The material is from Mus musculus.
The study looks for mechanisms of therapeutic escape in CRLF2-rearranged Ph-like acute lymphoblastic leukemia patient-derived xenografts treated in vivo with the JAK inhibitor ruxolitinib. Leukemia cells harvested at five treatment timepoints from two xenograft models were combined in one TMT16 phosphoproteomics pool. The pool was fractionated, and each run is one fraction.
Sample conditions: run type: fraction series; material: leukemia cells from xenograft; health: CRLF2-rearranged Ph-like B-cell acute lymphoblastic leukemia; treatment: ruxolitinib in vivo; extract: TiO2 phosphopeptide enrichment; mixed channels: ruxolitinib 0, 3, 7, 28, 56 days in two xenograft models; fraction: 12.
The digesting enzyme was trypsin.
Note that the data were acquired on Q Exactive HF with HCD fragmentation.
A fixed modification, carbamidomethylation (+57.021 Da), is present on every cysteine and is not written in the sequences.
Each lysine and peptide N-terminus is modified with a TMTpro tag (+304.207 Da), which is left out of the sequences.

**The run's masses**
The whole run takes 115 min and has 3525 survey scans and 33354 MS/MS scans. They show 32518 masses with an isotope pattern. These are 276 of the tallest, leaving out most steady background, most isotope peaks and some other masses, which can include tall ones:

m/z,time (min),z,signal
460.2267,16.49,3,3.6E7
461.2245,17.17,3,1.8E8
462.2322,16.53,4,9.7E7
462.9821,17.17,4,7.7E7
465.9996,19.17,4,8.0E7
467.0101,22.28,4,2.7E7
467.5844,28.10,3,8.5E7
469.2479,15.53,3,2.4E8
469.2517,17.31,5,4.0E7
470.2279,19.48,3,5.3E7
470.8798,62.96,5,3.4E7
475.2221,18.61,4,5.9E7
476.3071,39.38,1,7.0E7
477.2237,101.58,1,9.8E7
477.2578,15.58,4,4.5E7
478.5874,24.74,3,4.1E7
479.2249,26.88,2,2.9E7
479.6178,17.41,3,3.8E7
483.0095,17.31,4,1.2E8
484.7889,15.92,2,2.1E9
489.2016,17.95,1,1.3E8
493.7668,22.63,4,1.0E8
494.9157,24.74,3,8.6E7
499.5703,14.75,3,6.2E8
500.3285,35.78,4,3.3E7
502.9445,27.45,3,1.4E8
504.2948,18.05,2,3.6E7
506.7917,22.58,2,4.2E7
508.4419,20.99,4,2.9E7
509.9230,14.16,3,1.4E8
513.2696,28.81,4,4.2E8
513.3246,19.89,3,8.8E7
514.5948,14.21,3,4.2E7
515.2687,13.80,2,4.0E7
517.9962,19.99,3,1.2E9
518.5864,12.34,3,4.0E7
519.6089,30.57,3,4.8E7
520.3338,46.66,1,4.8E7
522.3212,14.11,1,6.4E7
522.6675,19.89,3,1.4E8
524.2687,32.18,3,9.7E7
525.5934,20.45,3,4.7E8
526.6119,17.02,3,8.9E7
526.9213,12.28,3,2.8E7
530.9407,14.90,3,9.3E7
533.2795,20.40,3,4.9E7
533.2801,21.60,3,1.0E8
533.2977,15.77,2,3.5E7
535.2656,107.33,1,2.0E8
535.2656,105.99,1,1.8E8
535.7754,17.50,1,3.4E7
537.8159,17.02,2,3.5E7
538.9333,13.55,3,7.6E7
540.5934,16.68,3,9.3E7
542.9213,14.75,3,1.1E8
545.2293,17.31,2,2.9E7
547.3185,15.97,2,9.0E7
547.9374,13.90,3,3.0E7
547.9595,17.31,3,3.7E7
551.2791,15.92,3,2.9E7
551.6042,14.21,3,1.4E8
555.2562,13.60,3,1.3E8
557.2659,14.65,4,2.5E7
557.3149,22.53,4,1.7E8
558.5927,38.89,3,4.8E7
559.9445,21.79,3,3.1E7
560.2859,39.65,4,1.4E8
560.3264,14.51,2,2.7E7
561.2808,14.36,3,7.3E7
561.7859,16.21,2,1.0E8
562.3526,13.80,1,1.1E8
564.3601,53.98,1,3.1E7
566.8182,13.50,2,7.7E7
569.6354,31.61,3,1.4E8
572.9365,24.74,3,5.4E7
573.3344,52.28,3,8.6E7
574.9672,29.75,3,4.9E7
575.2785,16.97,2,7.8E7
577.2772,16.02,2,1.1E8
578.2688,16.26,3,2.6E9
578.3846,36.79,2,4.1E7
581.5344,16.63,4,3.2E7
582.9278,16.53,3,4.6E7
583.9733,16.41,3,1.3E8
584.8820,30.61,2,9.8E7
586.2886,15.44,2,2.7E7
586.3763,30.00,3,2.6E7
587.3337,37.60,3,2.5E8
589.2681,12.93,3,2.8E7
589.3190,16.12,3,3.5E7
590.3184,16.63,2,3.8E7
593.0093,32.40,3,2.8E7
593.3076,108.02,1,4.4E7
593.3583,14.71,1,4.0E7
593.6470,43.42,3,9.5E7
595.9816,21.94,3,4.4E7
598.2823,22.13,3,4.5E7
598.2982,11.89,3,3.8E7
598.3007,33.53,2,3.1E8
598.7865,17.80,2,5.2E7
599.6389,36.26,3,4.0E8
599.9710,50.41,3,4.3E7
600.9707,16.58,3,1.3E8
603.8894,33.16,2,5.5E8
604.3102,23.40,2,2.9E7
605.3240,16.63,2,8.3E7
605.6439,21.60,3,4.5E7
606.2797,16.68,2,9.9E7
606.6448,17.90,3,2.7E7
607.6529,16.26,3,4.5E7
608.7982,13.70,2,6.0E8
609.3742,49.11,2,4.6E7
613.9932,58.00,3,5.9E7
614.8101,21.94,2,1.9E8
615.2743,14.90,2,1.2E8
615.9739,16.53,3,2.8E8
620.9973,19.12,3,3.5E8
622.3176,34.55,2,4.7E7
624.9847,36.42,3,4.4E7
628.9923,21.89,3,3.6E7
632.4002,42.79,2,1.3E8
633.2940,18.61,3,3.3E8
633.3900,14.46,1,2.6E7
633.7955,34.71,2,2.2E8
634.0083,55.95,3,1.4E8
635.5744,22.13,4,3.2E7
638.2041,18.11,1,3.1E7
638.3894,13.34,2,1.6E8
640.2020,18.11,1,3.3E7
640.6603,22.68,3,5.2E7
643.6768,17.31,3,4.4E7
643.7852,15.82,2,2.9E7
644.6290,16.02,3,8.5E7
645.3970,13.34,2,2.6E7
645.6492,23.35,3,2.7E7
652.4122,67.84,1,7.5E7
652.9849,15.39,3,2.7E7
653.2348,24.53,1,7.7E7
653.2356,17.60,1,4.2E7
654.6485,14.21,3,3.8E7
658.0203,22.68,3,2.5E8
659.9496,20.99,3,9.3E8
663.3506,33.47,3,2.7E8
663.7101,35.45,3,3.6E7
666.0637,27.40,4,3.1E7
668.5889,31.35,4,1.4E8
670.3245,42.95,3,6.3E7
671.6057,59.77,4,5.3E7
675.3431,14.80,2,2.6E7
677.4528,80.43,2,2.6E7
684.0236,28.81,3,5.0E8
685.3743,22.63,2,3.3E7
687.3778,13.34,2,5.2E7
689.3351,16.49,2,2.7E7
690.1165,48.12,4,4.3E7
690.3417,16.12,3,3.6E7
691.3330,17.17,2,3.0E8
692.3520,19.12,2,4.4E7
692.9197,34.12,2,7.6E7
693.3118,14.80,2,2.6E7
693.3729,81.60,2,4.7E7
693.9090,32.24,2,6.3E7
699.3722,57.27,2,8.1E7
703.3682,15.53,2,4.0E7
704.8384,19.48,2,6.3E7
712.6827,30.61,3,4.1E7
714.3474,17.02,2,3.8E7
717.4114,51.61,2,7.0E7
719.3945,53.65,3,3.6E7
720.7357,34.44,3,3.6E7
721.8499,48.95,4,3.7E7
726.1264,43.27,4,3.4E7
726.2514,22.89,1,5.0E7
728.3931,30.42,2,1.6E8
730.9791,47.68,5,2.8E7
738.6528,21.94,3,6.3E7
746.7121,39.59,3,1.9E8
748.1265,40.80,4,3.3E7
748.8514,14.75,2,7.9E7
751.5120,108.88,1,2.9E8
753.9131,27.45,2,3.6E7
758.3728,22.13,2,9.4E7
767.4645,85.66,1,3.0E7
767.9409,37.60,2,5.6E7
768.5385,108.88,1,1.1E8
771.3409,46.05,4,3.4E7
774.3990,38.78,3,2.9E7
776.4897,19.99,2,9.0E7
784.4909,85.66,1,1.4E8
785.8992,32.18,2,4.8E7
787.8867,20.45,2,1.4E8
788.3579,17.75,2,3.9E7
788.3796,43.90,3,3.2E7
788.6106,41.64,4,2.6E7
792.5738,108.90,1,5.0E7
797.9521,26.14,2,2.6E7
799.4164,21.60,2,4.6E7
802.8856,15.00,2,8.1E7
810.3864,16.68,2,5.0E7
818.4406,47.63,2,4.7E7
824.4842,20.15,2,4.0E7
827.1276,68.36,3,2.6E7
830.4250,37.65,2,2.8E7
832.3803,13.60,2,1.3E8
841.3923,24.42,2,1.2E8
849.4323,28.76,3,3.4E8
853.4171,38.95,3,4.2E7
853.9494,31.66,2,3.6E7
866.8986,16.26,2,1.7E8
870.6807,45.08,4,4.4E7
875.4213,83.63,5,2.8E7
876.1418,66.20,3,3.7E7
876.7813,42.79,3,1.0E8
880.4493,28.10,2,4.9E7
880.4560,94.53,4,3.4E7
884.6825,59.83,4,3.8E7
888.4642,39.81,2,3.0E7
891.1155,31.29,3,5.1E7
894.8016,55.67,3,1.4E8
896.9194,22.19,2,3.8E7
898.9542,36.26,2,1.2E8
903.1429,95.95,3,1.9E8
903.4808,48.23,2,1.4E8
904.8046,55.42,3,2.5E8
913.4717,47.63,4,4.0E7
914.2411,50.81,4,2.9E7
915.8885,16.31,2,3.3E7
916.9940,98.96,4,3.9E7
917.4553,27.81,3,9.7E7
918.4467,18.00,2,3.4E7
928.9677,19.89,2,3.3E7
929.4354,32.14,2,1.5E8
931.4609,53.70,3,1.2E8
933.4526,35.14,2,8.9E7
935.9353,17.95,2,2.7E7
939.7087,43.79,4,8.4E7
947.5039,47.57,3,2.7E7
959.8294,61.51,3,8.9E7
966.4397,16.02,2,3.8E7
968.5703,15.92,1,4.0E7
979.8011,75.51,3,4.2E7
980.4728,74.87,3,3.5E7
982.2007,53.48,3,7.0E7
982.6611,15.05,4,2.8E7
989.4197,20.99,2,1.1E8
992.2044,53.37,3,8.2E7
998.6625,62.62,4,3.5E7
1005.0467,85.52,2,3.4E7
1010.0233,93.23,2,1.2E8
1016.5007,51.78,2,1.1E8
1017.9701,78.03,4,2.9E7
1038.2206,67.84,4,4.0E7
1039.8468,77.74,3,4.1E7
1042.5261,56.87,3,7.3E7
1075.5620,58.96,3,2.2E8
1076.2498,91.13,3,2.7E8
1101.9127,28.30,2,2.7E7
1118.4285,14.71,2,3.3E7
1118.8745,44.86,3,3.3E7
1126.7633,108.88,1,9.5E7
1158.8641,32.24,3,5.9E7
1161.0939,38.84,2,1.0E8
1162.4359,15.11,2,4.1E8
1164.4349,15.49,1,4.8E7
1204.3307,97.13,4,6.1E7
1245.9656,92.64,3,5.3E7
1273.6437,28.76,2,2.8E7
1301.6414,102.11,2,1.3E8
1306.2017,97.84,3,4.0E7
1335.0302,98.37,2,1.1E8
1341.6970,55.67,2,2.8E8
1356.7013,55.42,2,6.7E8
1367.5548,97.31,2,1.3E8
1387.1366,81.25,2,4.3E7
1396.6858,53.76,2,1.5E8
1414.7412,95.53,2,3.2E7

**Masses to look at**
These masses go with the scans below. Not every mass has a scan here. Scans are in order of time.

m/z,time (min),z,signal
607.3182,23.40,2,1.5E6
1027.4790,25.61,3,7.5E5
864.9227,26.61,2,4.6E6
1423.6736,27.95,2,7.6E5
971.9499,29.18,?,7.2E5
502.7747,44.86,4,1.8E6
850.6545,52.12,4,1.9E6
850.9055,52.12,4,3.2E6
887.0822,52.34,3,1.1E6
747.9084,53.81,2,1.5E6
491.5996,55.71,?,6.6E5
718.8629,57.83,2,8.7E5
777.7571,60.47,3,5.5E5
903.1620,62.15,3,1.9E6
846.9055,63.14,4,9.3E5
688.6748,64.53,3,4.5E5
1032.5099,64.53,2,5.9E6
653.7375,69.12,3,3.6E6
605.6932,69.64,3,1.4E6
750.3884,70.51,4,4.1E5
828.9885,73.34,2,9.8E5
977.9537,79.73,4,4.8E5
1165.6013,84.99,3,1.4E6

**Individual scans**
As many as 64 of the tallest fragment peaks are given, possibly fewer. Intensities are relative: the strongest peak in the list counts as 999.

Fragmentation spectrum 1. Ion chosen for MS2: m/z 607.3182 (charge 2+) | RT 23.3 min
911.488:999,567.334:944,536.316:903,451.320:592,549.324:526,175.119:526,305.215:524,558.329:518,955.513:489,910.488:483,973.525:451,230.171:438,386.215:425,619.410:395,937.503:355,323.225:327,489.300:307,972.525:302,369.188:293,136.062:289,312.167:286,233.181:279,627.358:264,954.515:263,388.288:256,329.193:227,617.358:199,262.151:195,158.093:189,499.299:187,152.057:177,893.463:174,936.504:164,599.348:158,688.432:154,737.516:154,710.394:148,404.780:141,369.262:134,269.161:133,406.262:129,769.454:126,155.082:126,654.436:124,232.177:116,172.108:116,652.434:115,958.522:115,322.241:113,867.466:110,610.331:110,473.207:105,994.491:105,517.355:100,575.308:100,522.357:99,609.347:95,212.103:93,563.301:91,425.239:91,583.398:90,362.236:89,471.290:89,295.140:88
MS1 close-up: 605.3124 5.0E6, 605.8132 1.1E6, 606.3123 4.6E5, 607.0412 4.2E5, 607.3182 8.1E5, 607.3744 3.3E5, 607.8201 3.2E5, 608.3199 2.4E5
Peak annotations: 158.093 -> y1-NH3 | 175.119 -> y1 | 212.103 -> int GPG | 305.215 -> cleaved tag | 312.167 -> y3-NH3 | 329.193 -> y3 | 369.188 -> y4-NH3 | 386.215 -> y4 | 406.262 -> b1 | 489.300 -> b2-H3PO4 | 499.299 -> y5 | 558.329 -> prec-H3PO4++ | 610.331 -> y6-NH3 | 617.358 -> b3-H3PO4 | 627.358 -> y6 | 710.394 -> y7-H3PO4
Best candidate: TT[Phospho]QLGPGR
Posterior probability: 99%
Lower-ranked matches: none found

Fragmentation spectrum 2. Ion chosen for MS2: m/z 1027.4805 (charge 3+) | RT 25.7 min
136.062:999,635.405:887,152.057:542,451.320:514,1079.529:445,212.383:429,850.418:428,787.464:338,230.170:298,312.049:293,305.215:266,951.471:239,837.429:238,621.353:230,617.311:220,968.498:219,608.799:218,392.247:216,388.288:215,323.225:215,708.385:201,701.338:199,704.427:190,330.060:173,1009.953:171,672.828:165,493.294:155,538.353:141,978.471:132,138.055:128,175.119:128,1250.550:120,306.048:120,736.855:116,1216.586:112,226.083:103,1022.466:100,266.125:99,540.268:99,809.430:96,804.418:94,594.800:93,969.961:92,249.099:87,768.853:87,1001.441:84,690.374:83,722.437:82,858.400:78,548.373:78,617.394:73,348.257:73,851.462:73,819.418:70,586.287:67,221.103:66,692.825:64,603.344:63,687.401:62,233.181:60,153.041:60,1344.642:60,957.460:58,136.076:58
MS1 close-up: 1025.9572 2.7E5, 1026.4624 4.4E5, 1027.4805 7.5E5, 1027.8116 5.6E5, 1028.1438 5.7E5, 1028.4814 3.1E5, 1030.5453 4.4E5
Peak annotations: 266.125 -> int QH | 305.215 -> cleaved tag | 392.247 -> b1 | 451.320 -> y1 | 493.294 -> b2 | 538.353 -> y2 | 603.344 -> b3-H2O | 608.799 -> b8++ | 617.394 -> y3-H2O | 621.353 -> b3 | 635.405 -> y3 | 672.828 -> b9++ | 690.374 -> b4-H2O | 692.825 -> b10-NH3++ | 701.338 -> b10++ | 704.427 -> y4-H3PO4 | 708.385 -> b4 | 736.855 -> b11++ | 809.430 -> a5 | 819.418 -> b5-H2O | 837.429 -> b5 | 851.462 -> y5-H3PO4 | 858.400 -> b13++ | 951.471 -> b6 | 1001.441 -> y15++ | 1009.953 -> b16++ | 1079.529 -> b7 | 1216.586 -> b8 | 1344.642 -> b9
Best candidate: STQSENQHQGAQDTSDLM[Oxidation]S[Phospho]PSK
Posterior probability: 95%
Lower-ranked matches: none found

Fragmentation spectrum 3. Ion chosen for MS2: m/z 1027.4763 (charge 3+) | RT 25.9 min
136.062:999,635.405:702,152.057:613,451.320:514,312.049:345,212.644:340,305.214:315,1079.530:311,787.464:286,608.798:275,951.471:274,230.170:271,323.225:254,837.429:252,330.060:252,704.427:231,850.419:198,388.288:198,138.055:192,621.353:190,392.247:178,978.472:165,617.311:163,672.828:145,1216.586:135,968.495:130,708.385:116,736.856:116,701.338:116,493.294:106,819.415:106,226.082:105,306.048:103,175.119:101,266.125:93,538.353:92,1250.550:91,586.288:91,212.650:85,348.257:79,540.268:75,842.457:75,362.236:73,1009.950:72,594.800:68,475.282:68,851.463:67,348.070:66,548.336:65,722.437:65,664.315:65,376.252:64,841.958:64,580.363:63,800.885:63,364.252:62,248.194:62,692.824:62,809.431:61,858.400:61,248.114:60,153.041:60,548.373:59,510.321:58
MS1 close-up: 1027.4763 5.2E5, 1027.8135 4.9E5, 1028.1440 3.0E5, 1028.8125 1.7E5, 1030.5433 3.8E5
Same precursor as scan 2 and at about the same time. Shared peaks include scan 2's b9++, b10++, b11++, b13++, b16++, y1, y2 and y3.
Peak annotations: 266.125 -> int QH | 305.214 -> cleaved tag | 364.252 -> a1 | 392.247 -> b1 | 451.320 -> y1 | 475.282 -> b2-H2O | 493.294 -> b2 | 538.353 -> y2 | 608.798 -> b8++ | 621.353 -> b3 | 635.405 -> y3 | 664.315 -> b9-NH3++ | 672.828 -> b9++ | 692.824 -> b10-NH3++ | 701.338 -> b10++ | 704.427 -> y4-H3PO4 | 708.385 -> b4 | 736.856 -> b11++ | 800.885 -> b12++ | 809.431 -> a5 | 819.415 -> b5-H2O | 837.429 -> b5 | 851.463 -> y5-H3PO4 | 858.400 -> b13++ | 951.471 -> b6 | 1009.950 -> b16++ | 1079.530 -> b7 | 1216.586 -> b8
Best candidate: STQSENQHQGAQDTSDLM[Oxidation]S[Phospho]PSK
Posterior probability: 95%
Lower-ranked matches: none found

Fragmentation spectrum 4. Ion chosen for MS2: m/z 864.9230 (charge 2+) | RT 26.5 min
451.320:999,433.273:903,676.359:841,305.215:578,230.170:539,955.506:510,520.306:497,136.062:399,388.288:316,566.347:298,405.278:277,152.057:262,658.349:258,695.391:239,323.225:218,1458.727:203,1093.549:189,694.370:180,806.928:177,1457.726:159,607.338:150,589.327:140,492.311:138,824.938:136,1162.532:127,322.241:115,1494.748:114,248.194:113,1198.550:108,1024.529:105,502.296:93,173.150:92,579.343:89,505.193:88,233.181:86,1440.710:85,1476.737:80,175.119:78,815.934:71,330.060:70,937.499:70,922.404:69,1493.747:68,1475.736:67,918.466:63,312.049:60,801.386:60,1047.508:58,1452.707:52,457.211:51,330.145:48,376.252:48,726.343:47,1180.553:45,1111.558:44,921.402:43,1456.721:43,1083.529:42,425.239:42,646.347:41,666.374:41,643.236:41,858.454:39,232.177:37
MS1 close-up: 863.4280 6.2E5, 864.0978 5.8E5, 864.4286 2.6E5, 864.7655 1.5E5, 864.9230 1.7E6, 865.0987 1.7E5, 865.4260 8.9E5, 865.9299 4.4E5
Peak annotations: 305.215 -> cleaved tag | 405.278 -> a1 | 433.273 -> b1 | 451.320 -> y1 | 492.311 -> a2 | 502.296 -> b2-H2O | 505.193 -> int PYED | 520.306 -> b2 | 566.347 -> y2 | 579.343 -> a3 | 589.327 -> b3-H2O | 607.338 -> b3 | 676.359 -> b4-H3PO4 | 695.391 -> y3 | 815.934 -> prec-H3PO4++ | 858.454 -> y4 | 937.499 -> y5-H2O | 955.506 -> y5 | 1024.529 -> y6-H3PO4 | 1111.558 -> y7-H3PO4 | 1180.553 -> b8-H3PO4
Best candidate: QSSS[Phospho]PYEDK
Posterior probability: 99%
Lower-ranked matches: none found

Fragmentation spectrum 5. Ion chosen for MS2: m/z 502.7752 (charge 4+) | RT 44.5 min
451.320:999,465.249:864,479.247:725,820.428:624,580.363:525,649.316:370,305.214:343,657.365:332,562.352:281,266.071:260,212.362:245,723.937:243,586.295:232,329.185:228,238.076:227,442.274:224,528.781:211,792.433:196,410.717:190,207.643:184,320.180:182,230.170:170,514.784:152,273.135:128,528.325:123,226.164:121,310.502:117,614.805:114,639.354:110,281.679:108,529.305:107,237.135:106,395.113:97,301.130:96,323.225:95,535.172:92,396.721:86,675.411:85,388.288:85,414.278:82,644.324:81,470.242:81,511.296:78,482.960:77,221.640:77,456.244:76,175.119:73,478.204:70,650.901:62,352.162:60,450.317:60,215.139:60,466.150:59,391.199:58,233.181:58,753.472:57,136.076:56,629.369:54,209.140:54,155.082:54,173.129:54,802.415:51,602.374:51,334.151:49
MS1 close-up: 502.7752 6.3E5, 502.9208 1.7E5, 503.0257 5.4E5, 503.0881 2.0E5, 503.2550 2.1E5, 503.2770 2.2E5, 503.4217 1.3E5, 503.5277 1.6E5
Peak annotations: 136.076 -> imm Y | 209.140 -> int HV-CO | 221.640 -> b1++ | 226.164 -> y1++ | 237.135 -> int HV | 273.135 -> int YH-CO | 281.679 -> y2-H2O++ | 301.130 -> int YH | 305.214 -> cleaved tag | 320.180 -> b3-H2O++ | 329.185 -> b3++ | 352.162 -> int HVD | 391.199 -> b7+++ | 410.717 -> b4++ | 414.278 -> a1 | 442.274 -> b1 | 451.320 -> y1 | 470.242 -> b5-H2O++ | 479.247 -> b5++ | 511.296 -> b2-H2O | 528.781 -> b6++ | 529.305 -> b2 | 562.352 -> y2-H2O | 580.363 -> y2 | 586.295 -> b7++ | 614.805 -> b8++ | 629.369 -> a3 | 639.354 -> b3-H2O | 649.316 -> b9-H2O++ | 657.365 -> b3 | 792.433 -> a4 | 802.415 -> b4-H2O | 820.428 -> b4
Best candidate: HSQYHVDGSLEK
Posterior probability: 99%
Lower-ranked matches: none found

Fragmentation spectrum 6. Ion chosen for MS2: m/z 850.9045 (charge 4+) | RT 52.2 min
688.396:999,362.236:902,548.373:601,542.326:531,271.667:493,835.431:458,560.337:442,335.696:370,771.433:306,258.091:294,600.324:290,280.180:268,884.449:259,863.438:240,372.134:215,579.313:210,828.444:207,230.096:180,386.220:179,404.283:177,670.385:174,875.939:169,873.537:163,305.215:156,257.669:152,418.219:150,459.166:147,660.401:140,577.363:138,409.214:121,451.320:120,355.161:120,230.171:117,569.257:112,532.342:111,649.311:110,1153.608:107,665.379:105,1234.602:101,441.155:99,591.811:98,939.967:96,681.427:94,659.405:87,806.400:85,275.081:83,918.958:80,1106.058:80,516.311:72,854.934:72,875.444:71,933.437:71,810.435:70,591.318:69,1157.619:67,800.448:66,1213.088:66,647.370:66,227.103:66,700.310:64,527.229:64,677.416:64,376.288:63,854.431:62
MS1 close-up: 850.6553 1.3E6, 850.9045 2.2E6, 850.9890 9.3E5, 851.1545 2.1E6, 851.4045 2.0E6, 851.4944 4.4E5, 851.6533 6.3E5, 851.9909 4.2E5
Peak annotations: 305.215 -> cleaved tag | 355.161 -> int QPE | 362.236 -> b1 | 372.134 -> int PCN | 459.166 -> int PCNS | 532.342 -> a3 | 542.326 -> b3-H2O | 560.337 -> b3 | 569.257 -> int PEQVD | 600.324 -> y10-H3PO4++ | 649.311 -> y10++ | 660.401 -> a4 | 670.385 -> b4-H2O | 681.427 -> y5 | 688.396 -> b4 | 700.310 -> int PCNSLQ | 771.433 -> b5-CH4SO | 835.431 -> b5 | 884.449 -> y15-H3PO4++ | 933.437 -> y15++
Best candidate: GPTQM[Oxidation]PCNSLQPEQVDSFQSS[Phospho]PRRPR picked at isotope +1
Posterior probability: 50%
Lower-ranked matches: GPTQM[Oxidation]PCNSLQPEQVDSFQS[Phospho]SPRRPR picked at isotope +1 (prob. 20%); GPTQM[Oxidation]PCNSLQPEQVDS[Phospho]FQSSPRRPR picked at isotope +1 (prob. 15%)
Localization is not certain.

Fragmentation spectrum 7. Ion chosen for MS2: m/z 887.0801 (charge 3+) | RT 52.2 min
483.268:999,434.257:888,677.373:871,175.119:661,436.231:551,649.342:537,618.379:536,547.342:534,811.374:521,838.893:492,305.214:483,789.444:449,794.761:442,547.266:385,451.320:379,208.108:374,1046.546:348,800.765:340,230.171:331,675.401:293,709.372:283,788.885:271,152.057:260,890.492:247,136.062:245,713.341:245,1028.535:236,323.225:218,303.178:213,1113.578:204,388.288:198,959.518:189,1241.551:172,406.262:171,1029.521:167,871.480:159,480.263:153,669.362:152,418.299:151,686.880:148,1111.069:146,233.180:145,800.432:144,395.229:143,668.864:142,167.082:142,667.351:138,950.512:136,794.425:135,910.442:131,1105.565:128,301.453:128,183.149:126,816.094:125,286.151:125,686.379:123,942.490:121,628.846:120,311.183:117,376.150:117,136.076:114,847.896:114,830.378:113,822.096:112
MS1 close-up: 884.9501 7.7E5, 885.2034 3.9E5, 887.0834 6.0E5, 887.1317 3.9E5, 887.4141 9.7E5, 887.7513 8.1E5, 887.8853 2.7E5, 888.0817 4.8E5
Peak annotations: 175.119 -> y1 | 286.151 -> y2-NH3 | 303.178 -> y2 | 305.214 -> cleaved tag | 311.183 -> int PGR | 395.229 -> int PPLS | 406.262 -> a1 | 434.257 -> b1 | 483.268 -> y4-CH4SO | 547.266 -> y4 | 547.342 -> b2 | 618.379 -> b3 | 675.401 -> b4 | 709.372 -> y13-H3PO4++ | 713.341 -> y6-H3PO4 | 789.444 -> b5 | 890.492 -> b6 | 959.518 -> b7-H2O | 1046.546 -> b8-H3PO4
Best candidate: ELAGNTSS[Phospho]PPLSPGRPS[Phospho]PM[Oxidation]QR
Posterior probability: 50%
Lower-ranked matches: ELAGNTS[Phospho]SPPLSPGRPS[Phospho]PM[Oxidation]QR (prob. 40%); ELAGNTSSPPLS[Phospho]PGRPS[Phospho]PM[Oxidation]QR (prob. 5%)
Localization is not certain.

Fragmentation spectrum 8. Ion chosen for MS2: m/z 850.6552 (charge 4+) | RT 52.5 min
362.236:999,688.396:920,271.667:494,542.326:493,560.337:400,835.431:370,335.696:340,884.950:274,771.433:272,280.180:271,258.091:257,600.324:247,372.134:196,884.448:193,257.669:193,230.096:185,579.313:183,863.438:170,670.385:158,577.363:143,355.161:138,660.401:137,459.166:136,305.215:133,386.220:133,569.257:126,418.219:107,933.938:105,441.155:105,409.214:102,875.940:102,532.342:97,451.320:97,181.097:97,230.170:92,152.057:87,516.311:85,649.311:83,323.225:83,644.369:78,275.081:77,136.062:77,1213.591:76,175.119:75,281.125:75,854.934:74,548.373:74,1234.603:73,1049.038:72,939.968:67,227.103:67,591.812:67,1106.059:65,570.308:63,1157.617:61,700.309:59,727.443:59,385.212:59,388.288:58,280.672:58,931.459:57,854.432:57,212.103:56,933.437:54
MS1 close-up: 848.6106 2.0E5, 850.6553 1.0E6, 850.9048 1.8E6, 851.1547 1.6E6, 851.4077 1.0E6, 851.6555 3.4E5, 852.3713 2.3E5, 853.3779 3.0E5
Peak annotations: 175.119 -> y1 | 305.215 -> cleaved tag | 355.161 -> int QPE | 362.236 -> b1 | 372.134 -> int PCN | 459.166 -> int PCNS | 532.342 -> a3 | 542.326 -> b3-H2O | 560.337 -> b3 | 569.257 -> int PEQVD | 600.324 -> y10-H3PO4++ | 649.311 -> y10++ | 660.401 -> a4 | 670.385 -> b4-H2O | 688.396 -> b4 | 700.309 -> int PCNSLQ | 771.433 -> b5-CH4SO | 835.431 -> b5 | 884.448 -> y15-H3PO4++ | 884.950 -> y15-H3PO4++ M+1 | 933.437 -> y15++ | 933.938 -> y15++ M+1
Best candidate: GPTQM[Oxidation]PCNSLQPEQVDSFQSS[Phospho]PRRPR
Posterior probability: 45%
Lower-ranked matches: GPTQM[Oxidation]PCNSLQPEQVDSFQS[Phospho]SPRRPR (prob. 25%); GPTQM[Oxidation]PCNSLQPEQVDS[Phospho]FQSSPRRPR (prob. 20%)
Localization is not certain.

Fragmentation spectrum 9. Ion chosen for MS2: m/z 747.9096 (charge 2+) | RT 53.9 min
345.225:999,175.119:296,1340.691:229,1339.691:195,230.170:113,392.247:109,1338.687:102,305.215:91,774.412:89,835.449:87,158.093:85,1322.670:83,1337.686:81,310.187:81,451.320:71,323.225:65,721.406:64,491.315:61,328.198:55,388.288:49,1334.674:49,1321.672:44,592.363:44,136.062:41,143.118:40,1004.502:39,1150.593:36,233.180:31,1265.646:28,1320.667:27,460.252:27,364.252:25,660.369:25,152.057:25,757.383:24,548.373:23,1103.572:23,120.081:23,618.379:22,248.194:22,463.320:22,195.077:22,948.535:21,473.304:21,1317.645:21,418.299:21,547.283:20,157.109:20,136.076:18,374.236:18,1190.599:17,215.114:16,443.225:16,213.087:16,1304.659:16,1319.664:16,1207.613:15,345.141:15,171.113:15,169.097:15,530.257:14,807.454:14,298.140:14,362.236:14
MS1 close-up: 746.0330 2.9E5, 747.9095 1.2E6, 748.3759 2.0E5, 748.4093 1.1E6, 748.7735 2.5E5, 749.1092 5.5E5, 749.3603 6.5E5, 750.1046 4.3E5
Peak annotations: 143.118 -> int GL-CO | 157.109 -> y1-H2O | 158.093 -> y1-NH3 | 171.113 -> int GL | 175.119 -> y1 | 305.215 -> cleaved tag | 328.198 -> y3-NH3 | 345.141 -> int TEN | 345.225 -> y3 | 364.252 -> a1 | 392.247 -> b1 | 443.225 -> y4-NH3 | 460.252 -> y4 | 463.320 -> a2 | 473.304 -> b2-H2O | 491.315 -> b2 | 530.257 -> y5-NH3 | 547.283 -> y5 | 592.363 -> b3 | 660.369 -> y6 | 721.406 -> b4 | 757.383 -> y7-NH3 | 774.412 -> y7 | 807.454 -> a5 | 835.449 -> b5 | 948.535 -> b6 | 1004.502 -> y9 | 1103.572 -> y10 | 1150.593 -> b8 | 1207.613 -> b9
Best candidate: SVTENLSDGLR
Posterior probability: 99%
Lower-ranked matches: none found

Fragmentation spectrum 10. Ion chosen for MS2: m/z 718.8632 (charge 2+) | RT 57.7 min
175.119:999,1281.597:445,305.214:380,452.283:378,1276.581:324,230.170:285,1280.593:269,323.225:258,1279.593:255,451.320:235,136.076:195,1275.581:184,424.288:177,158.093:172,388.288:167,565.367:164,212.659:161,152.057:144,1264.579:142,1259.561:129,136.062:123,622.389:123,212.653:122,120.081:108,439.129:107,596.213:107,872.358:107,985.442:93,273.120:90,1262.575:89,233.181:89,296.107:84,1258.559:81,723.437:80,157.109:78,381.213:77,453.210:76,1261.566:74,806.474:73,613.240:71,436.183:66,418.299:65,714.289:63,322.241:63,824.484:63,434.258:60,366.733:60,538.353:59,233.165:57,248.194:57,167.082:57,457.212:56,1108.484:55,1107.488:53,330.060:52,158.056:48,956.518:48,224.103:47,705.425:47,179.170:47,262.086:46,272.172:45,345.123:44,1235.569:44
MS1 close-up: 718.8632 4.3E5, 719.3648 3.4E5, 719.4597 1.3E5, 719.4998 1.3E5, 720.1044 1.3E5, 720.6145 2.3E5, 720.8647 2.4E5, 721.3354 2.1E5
Peak annotations: 120.081 -> imm F | 136.076 -> imm Y | 157.109 -> y1-H2O | 158.093 -> y1-NH3 | 175.119 -> y1 | 273.120 -> y2-NH3 | 305.214 -> cleaved tag | 424.288 -> a1 | 436.183 -> y3-NH3 | 439.129 -> int CYD | 452.283 -> b1 | 453.210 -> y3 | 565.367 -> b2 | 596.213 -> y4-NH3 | 613.240 -> y4 | 622.389 -> b3 | 705.425 -> b4-H2O | 714.289 -> y5 | 723.437 -> b4 | 806.474 -> b5-H2O | 824.484 -> b5 | 872.358 -> y7 | 985.442 -> y8
Best candidate: FLGTTCYDR
Posterior probability: 99%
Lower-ranked matches: none found

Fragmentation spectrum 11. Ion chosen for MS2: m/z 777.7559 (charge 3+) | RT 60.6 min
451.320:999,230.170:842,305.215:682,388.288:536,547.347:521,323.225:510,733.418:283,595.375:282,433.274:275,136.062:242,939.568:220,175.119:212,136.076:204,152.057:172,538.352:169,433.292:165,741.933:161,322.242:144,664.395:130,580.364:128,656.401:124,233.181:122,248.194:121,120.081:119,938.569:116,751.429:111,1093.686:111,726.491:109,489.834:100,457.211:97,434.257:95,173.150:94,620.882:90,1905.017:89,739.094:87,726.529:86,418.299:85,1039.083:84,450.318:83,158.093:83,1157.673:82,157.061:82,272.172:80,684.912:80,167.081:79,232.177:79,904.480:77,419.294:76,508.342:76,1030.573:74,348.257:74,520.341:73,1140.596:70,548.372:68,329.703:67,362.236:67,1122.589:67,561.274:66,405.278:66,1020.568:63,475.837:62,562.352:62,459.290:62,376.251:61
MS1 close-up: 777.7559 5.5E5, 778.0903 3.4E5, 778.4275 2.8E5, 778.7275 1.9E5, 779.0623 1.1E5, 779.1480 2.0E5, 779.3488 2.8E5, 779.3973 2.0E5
Peak annotations: 120.081 -> imm F | 305.215 -> cleaved tag | 405.278 -> a1 | 433.274 -> b1 | 433.292 -> b2++ | 451.320 -> y1 | 489.834 -> b3++ | 520.341 -> y2-H2O | 538.352 -> y2 | 547.347 -> b4++ | 595.375 -> y3 | 620.882 -> b5++ | 656.401 -> b6++ | 664.395 -> y4-H3PO4 | 684.912 -> b7++ | 733.418 -> b8-NH3++ | 741.933 -> b8++ | 751.429 -> y5-H3PO4 | 1093.686 -> b4 | 1140.596 -> y9-H3PO4
Best candidate: QKLDFAGNSS[Phospho]GSK
Posterior probability: 90%
Lower-ranked matches: QKLDFAGNS[Phospho]SGSK (prob. 5%)
Localization is not certain.

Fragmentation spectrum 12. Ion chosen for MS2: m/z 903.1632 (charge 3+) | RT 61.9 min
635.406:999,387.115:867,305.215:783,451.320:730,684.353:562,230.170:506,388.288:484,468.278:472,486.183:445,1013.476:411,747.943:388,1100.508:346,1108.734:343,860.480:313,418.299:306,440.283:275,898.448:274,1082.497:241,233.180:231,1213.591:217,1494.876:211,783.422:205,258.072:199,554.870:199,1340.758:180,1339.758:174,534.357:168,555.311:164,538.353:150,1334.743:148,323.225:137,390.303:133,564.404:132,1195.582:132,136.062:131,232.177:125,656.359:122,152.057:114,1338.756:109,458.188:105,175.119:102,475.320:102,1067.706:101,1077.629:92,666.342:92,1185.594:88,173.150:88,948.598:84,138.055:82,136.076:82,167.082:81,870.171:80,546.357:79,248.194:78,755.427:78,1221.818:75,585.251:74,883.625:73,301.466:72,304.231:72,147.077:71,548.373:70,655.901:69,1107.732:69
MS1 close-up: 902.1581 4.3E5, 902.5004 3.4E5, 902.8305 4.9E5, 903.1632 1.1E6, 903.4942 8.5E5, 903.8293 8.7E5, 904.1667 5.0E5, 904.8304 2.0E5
Peak annotations: 136.076 -> imm Y | 305.215 -> cleaved tag | 440.283 -> a1 | 451.320 -> y1 | 468.278 -> b1 | 534.357 -> y4++ | 538.353 -> y2 | 555.311 -> b2 | 635.406 -> y3 | 655.901 -> y7++ | 656.359 -> a3 | 666.342 -> b3-H2O | 684.353 -> b3 | 747.943 -> y9++ | 755.427 -> a4 | 783.422 -> b4 | 860.480 -> int PSGGEK | 898.448 -> b5 | 1013.476 -> b6 | 1067.706 -> y4 | 1082.497 -> b7-H2O | 1100.508 -> b7 | 1185.594 -> a8 | 1195.582 -> b8-H2O | 1213.591 -> b8 | 1494.876 -> y9
Best candidate: YSEVDDSLPSGGEKPSK
Posterior probability: 99%
Lower-ranked matches: none found

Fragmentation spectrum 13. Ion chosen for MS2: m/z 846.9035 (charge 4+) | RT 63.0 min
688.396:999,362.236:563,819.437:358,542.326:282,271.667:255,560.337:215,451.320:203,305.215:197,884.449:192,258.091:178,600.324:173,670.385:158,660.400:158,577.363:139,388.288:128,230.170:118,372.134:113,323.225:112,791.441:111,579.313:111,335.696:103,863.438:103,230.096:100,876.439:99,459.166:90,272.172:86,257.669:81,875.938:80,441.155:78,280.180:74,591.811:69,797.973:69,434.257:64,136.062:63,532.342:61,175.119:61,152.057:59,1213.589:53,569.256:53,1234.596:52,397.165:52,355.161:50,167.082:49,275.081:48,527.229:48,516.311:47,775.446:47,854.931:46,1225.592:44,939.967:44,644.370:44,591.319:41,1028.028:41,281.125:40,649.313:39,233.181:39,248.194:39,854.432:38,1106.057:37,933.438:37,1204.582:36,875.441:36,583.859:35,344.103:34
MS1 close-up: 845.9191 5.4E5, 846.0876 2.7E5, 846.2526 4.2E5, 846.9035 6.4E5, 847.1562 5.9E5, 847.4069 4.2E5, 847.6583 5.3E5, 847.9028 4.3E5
Peak annotations: 175.119 -> y1 | 230.096 -> int PC-CO | 258.091 -> int PC | 272.172 -> y2 | 275.081 -> int CN | 305.215 -> cleaved tag | 355.161 -> int QPE | 362.236 -> b1 | 372.134 -> int PCN | 459.166 -> int PCNS | 532.342 -> a3 | 542.326 -> b3-H2O | 560.337 -> b3 | 569.256 -> int PEQVD | 600.324 -> y10-H3PO4++ | 649.313 -> y10++ | 660.400 -> a4 | 670.385 -> b4-H2O | 688.396 -> b4 | 791.441 -> a5 | 819.437 -> b5 | 884.449 -> y15-H3PO4++ | 933.438 -> y15++
Best candidate: GPTQMPCNSLQPEQVDSFQSS[Phospho]PRRPR picked at isotope +1
Posterior probability: 40%
Lower-ranked matches: GPTQMPCN[Deamidated]SLQPEQVDS[Phospho]FQSSPRRPR (prob. 20%); GPTQMPCNSLQPEQVDSFQS[Phospho]SPRRPR picked at isotope +1 (prob. 15%); GPTQMPCNSLQPEQVDS[Phospho]FQSSPRRPR picked at isotope +1 (prob. 10%); something unlisted (prob. 15%)

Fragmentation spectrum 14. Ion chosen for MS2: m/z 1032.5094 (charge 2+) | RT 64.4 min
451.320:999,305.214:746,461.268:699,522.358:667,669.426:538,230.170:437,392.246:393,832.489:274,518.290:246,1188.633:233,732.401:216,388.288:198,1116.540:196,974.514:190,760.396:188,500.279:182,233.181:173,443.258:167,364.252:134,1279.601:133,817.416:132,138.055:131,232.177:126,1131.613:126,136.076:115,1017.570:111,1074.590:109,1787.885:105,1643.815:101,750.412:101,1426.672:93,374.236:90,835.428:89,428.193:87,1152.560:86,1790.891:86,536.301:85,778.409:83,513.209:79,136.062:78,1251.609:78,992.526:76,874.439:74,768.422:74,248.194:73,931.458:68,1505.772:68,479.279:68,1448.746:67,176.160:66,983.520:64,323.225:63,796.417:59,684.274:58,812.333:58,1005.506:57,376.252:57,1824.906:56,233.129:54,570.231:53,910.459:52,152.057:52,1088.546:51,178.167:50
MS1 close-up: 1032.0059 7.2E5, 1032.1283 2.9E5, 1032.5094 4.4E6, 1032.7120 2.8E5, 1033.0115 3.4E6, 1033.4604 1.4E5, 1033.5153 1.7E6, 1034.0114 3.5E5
Peak annotations: 136.076 -> imm Y | 305.214 -> cleaved tag | 364.252 -> a1 | 392.246 -> b1 | 451.320 -> y1 | 461.268 -> b2-H3PO4 | 518.290 -> b3-H3PO4 | 522.358 -> y2 | 669.426 -> y3 | 778.409 -> b5-H3PO4 | 832.489 -> y4 | 835.428 -> b6-H3PO4 | 983.520 -> prec-H3PO4++ | 1017.570 -> y6 | 1074.590 -> y7 | 1131.613 -> y8 | 1188.633 -> y9 | 1448.746 -> y11 | 1505.772 -> y12
Best candidate: SS[Phospho]GPYGGGGQYFAK
Posterior probability: 85%
Lower-ranked matches: S[Phospho]SGPYGGGGQYFAK (prob. 10%)
Localization is not certain.

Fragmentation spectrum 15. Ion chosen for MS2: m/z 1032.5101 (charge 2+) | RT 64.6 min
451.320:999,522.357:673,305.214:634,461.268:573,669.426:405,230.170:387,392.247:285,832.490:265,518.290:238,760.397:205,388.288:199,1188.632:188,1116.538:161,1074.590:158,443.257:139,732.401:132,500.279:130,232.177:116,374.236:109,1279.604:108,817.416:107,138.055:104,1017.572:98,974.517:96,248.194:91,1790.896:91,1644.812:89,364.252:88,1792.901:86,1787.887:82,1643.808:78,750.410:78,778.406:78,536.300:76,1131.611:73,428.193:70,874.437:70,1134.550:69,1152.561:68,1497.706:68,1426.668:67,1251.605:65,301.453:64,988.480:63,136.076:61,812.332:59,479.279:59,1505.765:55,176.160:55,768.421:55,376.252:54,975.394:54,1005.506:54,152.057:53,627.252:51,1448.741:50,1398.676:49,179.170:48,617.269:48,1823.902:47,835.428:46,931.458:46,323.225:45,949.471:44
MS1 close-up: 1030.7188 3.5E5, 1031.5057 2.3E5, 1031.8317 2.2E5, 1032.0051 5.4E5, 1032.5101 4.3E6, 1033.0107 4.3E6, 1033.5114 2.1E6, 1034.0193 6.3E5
Same precursor as scan 14 and at about the same time. Recurring here: scan 14's y3, y4, y6, y7, y8, y9, y11 and y12.
Peak annotations: 136.076 -> imm Y | 305.214 -> cleaved tag | 364.252 -> a1 | 392.247 -> b1 | 451.320 -> y1 | 461.268 -> b2-H3PO4 | 518.290 -> b3-H3PO4 | 522.357 -> y2 | 669.426 -> y3 | 778.406 -> b5-H3PO4 | 832.490 -> y4 | 835.428 -> b6-H3PO4 | 949.471 -> b8-H3PO4 | 1017.572 -> y6 | 1074.590 -> y7 | 1131.611 -> y8 | 1134.550 -> b10-H3PO4 | 1188.632 -> y9 | 1448.741 -> y11 | 1505.765 -> y12
Best candidate: SS[Phospho]GPYGGGGQYFAK
Posterior probability: 95%
Lower-ranked matches: none found

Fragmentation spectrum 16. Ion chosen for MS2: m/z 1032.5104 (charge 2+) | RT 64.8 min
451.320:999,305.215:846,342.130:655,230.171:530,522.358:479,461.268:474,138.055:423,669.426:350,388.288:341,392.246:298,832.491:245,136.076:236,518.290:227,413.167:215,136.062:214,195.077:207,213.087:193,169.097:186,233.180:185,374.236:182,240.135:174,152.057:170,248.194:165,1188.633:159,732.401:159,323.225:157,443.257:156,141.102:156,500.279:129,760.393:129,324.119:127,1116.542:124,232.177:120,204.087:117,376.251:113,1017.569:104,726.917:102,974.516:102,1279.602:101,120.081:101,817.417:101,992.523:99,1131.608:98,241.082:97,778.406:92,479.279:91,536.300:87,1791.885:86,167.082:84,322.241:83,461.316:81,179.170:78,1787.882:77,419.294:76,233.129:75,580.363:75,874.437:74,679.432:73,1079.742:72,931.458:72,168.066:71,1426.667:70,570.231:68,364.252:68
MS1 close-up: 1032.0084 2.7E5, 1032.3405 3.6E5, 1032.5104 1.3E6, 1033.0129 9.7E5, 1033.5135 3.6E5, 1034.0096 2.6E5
The same precursor as scan 15 and at about the same time. Shared peaks include that scan's b1, y1, y2, y3, y4, y6, y8 and y9.
Peak annotations: 120.081 -> imm F | 136.076 -> imm Y | 305.215 -> cleaved tag | 364.252 -> a1 | 392.246 -> b1 | 451.320 -> y1 | 461.268 -> b2-H3PO4 | 518.290 -> b3-H3PO4 | 522.358 -> y2 | 669.426 -> y3 | 778.406 -> b5-H3PO4 | 832.491 -> y4 | 1017.569 -> y6 | 1131.608 -> y8 | 1188.633 -> y9
Best candidate: SS[Phospho]GPYGGGGQYFAK
Posterior probability: 70%
Lower-ranked matches: SSGPY[Phospho]GGGGQYFAK (prob. 20%); S[Phospho]SGPYGGGGQYFAK (prob. 5%)
Localization is not certain.

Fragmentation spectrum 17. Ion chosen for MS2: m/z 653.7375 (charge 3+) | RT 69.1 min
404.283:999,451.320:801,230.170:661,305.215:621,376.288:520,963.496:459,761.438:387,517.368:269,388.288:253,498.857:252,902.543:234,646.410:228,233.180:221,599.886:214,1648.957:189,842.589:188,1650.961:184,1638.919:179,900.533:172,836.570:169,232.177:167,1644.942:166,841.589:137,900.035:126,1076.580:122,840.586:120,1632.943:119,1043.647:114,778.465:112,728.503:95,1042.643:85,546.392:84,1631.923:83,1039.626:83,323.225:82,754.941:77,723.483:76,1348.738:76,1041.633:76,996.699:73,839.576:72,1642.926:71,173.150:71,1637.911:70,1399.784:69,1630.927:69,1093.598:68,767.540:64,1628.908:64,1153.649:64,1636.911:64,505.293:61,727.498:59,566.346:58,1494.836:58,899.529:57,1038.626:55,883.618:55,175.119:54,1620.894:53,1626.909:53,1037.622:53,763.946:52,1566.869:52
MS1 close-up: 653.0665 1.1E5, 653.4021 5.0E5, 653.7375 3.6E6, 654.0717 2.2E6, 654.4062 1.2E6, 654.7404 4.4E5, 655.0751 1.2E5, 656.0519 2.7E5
Peak annotations: 305.215 -> cleaved tag | 376.288 -> a1 | 404.283 -> b1 | 451.320 -> y1 | 498.857 -> y3++ | 517.368 -> b2 | 546.392 -> int LK | 599.886 -> y5++ | 646.410 -> b3 | 754.941 -> b8++ | 761.438 -> b4 | 778.465 -> y8++ | 883.618 -> y2 | 963.496 -> b6 | 996.699 -> y3 | 1076.580 -> b7
Best candidate: VLEDSDLKK
Posterior probability: 99%
Lower-ranked matches: none found

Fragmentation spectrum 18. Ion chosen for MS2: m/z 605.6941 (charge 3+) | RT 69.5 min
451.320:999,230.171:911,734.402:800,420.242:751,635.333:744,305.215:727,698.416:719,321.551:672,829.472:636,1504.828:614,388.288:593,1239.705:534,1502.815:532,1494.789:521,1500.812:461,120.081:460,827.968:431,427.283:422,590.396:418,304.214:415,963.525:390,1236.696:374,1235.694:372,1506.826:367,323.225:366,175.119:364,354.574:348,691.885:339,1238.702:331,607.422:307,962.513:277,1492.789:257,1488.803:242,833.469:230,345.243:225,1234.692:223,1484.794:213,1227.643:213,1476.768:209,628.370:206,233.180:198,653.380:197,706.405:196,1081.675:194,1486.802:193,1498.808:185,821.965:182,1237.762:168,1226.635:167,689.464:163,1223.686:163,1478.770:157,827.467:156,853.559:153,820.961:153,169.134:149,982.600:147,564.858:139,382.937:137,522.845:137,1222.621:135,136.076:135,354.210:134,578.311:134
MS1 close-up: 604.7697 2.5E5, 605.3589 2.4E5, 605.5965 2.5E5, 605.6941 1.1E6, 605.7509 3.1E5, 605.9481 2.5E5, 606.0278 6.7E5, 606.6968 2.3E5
Peak annotations: 120.081 -> imm F | 304.214 -> y2++ | 305.215 -> cleaved tag | 420.242 -> b1 | 427.283 -> y4++ | 451.320 -> y1 | 578.311 -> b3 | 590.396 -> y2-NH3 | 607.422 -> y2 | 635.333 -> b4 | 689.464 -> y3-NH3 | 698.416 -> y10++ | 706.405 -> a5 | 734.402 -> b5 | 833.469 -> b6 | 853.559 -> y4 | 962.513 -> b7 | 982.600 -> y5 | 1081.675 -> y6 | 1237.762 -> y8
Best candidate: DGTGVVEFVRK
Posterior probability: 99%
Lower-ranked matches: none found

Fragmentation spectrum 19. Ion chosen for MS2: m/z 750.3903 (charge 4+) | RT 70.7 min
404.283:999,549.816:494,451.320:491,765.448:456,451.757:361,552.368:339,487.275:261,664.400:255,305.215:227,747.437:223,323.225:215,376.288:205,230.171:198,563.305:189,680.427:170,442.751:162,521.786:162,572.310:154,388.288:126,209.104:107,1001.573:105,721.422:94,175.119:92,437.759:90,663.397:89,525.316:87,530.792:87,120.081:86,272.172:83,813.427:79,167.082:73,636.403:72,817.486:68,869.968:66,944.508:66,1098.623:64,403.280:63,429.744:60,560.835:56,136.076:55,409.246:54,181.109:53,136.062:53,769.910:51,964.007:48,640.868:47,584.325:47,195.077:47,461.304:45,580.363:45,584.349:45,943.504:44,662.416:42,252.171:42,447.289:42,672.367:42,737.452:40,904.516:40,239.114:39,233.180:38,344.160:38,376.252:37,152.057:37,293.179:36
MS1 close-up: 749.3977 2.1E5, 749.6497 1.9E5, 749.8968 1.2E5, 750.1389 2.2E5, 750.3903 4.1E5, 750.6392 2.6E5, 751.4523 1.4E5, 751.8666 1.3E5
Peak annotations: 136.076 -> imm Y | 181.109 -> int HA-CO | 209.104 -> int HA | 239.114 -> int TH | 305.215 -> cleaved tag | 376.288 -> a1 | 404.283 -> b1 | 409.246 -> y4++ | 442.751 -> b5-H2O++ | 451.320 -> y1 | 451.757 -> b5++ | 487.275 -> b6++ | 521.786 -> b7-H2O++ | 530.792 -> b7++ | 549.816 -> y7++ | 552.368 -> y2 | 572.310 -> b8-H2O++ | 584.325 -> y8-H3PO4++ | 636.403 -> a3 | 640.868 -> y9-H3PO4++ | 662.416 -> y3-H2O | 663.397 -> y3-NH3 | 664.400 -> b3 | 672.367 -> b10-H2O++ | 680.427 -> y3 | 737.452 -> a4 | 747.437 -> b4-H2O | 765.448 -> b4 | 769.910 -> y11-H3PO4++ | 813.427 -> y12-H3PO4++ | 817.486 -> y4 | 869.968 -> y13-H3PO4++ | 904.516 -> y5 | 964.007 -> y15-H3PO4++ | 1001.573 -> y6 | 1098.623 -> y7
Best candidate: VPYTHASTLSEELS[Phospho]PPSHQTK picked at isotope +1
Posterior probability: 98%
Lower-ranked matches: none found

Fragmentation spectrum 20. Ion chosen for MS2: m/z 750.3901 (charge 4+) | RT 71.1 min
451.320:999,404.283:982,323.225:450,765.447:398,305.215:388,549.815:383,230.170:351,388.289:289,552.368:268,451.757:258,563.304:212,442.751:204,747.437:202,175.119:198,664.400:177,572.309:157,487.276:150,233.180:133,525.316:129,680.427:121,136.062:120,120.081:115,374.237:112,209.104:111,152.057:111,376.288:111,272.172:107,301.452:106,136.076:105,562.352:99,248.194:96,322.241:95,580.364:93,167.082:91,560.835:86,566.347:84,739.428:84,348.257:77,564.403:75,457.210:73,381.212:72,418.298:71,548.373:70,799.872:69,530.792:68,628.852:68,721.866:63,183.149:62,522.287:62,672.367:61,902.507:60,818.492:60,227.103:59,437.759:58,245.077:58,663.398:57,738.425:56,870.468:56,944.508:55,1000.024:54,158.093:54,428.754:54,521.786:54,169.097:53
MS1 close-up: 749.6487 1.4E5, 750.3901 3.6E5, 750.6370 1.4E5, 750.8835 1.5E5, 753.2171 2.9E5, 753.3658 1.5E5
Peak annotations: 136.076 -> imm Y | 209.104 -> int HA | 305.215 -> cleaved tag | 376.288 -> a1 | 404.283 -> b1 | 442.751 -> b5-H2O++ | 451.320 -> y1 | 451.757 -> b5++ | 487.276 -> b6++ | 521.786 -> b7-H3PO4++ | 522.287 -> b7-H3PO4++ M+1 | 549.815 -> y7++ | 552.368 -> y2 | 572.309 -> b8-H3PO4++ | 628.852 -> b9-H3PO4++ | 663.398 -> y3-NH3 | 664.400 -> b3 | 672.367 -> b10-H3PO4++ | 680.427 -> y3 | 747.437 -> b4-H2O | 765.447 -> b4 | 870.468 -> y13-NH3++ | 902.507 -> b5
Best candidate: VPYTHAS[Phospho]TLSEELSPPSHQTK picked at isotope +1
Posterior probability: 65%
Lower-ranked matches: VPYTHAST[Phospho]LSEELSPPSHQTK picked at isotope +1 (prob. 35%)
Localization is not certain.

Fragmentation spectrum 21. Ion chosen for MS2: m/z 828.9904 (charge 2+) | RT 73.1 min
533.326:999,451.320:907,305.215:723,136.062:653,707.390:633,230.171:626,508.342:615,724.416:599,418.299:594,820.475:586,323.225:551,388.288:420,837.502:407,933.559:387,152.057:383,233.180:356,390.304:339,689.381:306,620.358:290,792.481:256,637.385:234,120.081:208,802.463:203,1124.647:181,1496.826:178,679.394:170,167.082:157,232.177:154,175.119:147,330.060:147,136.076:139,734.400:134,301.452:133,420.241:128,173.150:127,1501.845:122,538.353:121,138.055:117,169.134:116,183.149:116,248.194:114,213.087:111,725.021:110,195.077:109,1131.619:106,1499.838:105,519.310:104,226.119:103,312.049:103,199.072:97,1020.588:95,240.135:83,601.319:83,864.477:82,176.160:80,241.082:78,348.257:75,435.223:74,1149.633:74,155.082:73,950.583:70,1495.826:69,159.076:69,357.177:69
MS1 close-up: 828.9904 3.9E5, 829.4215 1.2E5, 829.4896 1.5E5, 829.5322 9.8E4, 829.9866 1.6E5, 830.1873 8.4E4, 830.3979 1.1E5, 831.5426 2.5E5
Peak annotations: 305.215 -> cleaved tag | 390.304 -> a1 | 418.299 -> b1 | 451.320 -> y1 | 508.342 -> y2 | 519.310 -> y7++ | 533.326 -> b2 | 620.358 -> b3 | 637.385 -> y3 | 679.394 -> a4 | 689.381 -> b4-H2O | 707.390 -> b4 | 724.416 -> y4 | 792.481 -> a5 | 802.463 -> b5-H2O | 820.475 -> b5 | 837.502 -> y5 | 933.559 -> b6 | 950.583 -> y6 | 1020.588 -> b7 | 1124.647 -> y8 | 1131.619 -> b8-H2O | 1149.633 -> b8
Best candidate: LDSSIISEGK
Posterior probability: 99%
Lower-ranked matches: none found

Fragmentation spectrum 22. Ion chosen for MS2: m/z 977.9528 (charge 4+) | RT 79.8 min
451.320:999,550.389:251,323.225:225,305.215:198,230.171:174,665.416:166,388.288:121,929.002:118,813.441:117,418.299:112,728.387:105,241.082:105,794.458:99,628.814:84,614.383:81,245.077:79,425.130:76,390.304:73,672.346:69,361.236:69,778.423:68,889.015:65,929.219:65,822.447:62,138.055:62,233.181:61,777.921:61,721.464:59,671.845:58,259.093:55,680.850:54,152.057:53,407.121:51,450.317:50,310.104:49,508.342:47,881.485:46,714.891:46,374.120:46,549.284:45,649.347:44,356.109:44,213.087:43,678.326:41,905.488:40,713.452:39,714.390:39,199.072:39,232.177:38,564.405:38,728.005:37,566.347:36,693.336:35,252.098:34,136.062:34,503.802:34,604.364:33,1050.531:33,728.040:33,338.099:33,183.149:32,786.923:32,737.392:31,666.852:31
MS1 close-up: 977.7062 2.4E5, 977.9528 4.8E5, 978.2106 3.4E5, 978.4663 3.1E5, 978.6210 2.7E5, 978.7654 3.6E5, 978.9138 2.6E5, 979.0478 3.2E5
Peak annotations: 305.215 -> cleaved tag | 361.236 -> y3++ | 451.320 -> y1 | 503.802 -> y6++ | 549.284 -> b2 | 628.814 -> b8++ | 678.326 -> b3 | 693.336 -> b9++ | 721.464 -> y3 | 881.485 -> y13++
Best candidate: EDEIRGHDEGS[Phospho]S[Phospho]LEEPLIESSEVADNRK
Posterior probability: 60%
Lower-ranked matches: EDEIRGHDEGSSLEEPLIES[Phospho]S[Phospho]EVADNRK (prob. 5%); EDEIRGHDEGSS[Phospho]LEEPLIES[Phospho]SEVADNRK (prob. 5%); EDEIRGHDEGS[Phospho]SLEEPLIES[Phospho]SEVADNRK (prob. 5%); something unlisted (prob. 25%)
Localization is not certain.

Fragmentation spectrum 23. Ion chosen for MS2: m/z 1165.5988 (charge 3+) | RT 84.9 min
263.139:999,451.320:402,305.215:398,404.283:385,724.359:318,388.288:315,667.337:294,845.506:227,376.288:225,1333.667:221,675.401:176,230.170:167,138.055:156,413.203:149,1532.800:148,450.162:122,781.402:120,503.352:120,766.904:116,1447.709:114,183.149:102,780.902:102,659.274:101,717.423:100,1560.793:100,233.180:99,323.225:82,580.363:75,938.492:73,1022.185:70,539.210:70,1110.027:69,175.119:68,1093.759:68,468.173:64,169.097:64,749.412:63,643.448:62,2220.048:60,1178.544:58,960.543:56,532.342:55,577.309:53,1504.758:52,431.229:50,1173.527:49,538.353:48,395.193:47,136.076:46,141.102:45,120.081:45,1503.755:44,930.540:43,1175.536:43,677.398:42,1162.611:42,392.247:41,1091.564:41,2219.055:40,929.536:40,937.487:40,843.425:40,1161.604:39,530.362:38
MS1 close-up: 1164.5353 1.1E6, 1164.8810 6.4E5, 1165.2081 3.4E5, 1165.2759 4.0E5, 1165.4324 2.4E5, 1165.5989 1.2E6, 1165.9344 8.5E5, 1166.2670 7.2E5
Peak annotations: -
Best candidate: unassigned

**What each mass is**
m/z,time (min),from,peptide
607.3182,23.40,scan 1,TT[Phospho]QLGPGR
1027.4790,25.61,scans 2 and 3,STQSENQHQGAQDTSDLM[Oxidation]S[Phospho]PSK
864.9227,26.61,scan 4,QSSS[Phospho]PYEDK
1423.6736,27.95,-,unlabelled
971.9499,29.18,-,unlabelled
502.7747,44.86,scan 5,HSQYHVDGSLEK
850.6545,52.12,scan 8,GPTQM[Oxidation]PCNSLQPEQVDSFQSS[Phospho]PRRPR (site uncertain)
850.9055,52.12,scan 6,GPTQM[Oxidation]PCNSLQPEQVDSFQSS[Phospho]PRRPR picked at isotope +1 (site uncertain)
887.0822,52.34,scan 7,ELAGNTSS[Phospho]PPLSPGRPS[Phospho]PM[Oxidation]QR (site uncertain)
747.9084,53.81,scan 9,SVTENLSDGLR
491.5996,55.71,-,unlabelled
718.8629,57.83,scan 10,FLGTTCYDR
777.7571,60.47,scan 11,QKLDFAGNSS[Phospho]GSK (site uncertain)
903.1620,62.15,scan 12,YSEVDDSLPSGGEKPSK
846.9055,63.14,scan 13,GPTQMPCNSLQPEQVDSFQSS[Phospho]PRRPR picked at isotope +1 (only a guess)
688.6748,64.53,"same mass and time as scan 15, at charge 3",SS[Phospho]GPYGGGGQYFAK
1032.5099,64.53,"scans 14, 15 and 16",SS[Phospho]GPYGGGGQYFAK
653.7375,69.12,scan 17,VLEDSDLKK
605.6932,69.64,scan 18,DGTGVVEFVRK
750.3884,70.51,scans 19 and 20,VPYTHASTLSEELS[Phospho]PPSHQTK picked at isotope +1
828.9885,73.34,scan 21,LDSSIISEGK
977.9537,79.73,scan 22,EDEIRGHDEGS[Phospho]S[Phospho]LEEPLIESSEVADNRK (uncertain)
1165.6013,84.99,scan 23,unlabelled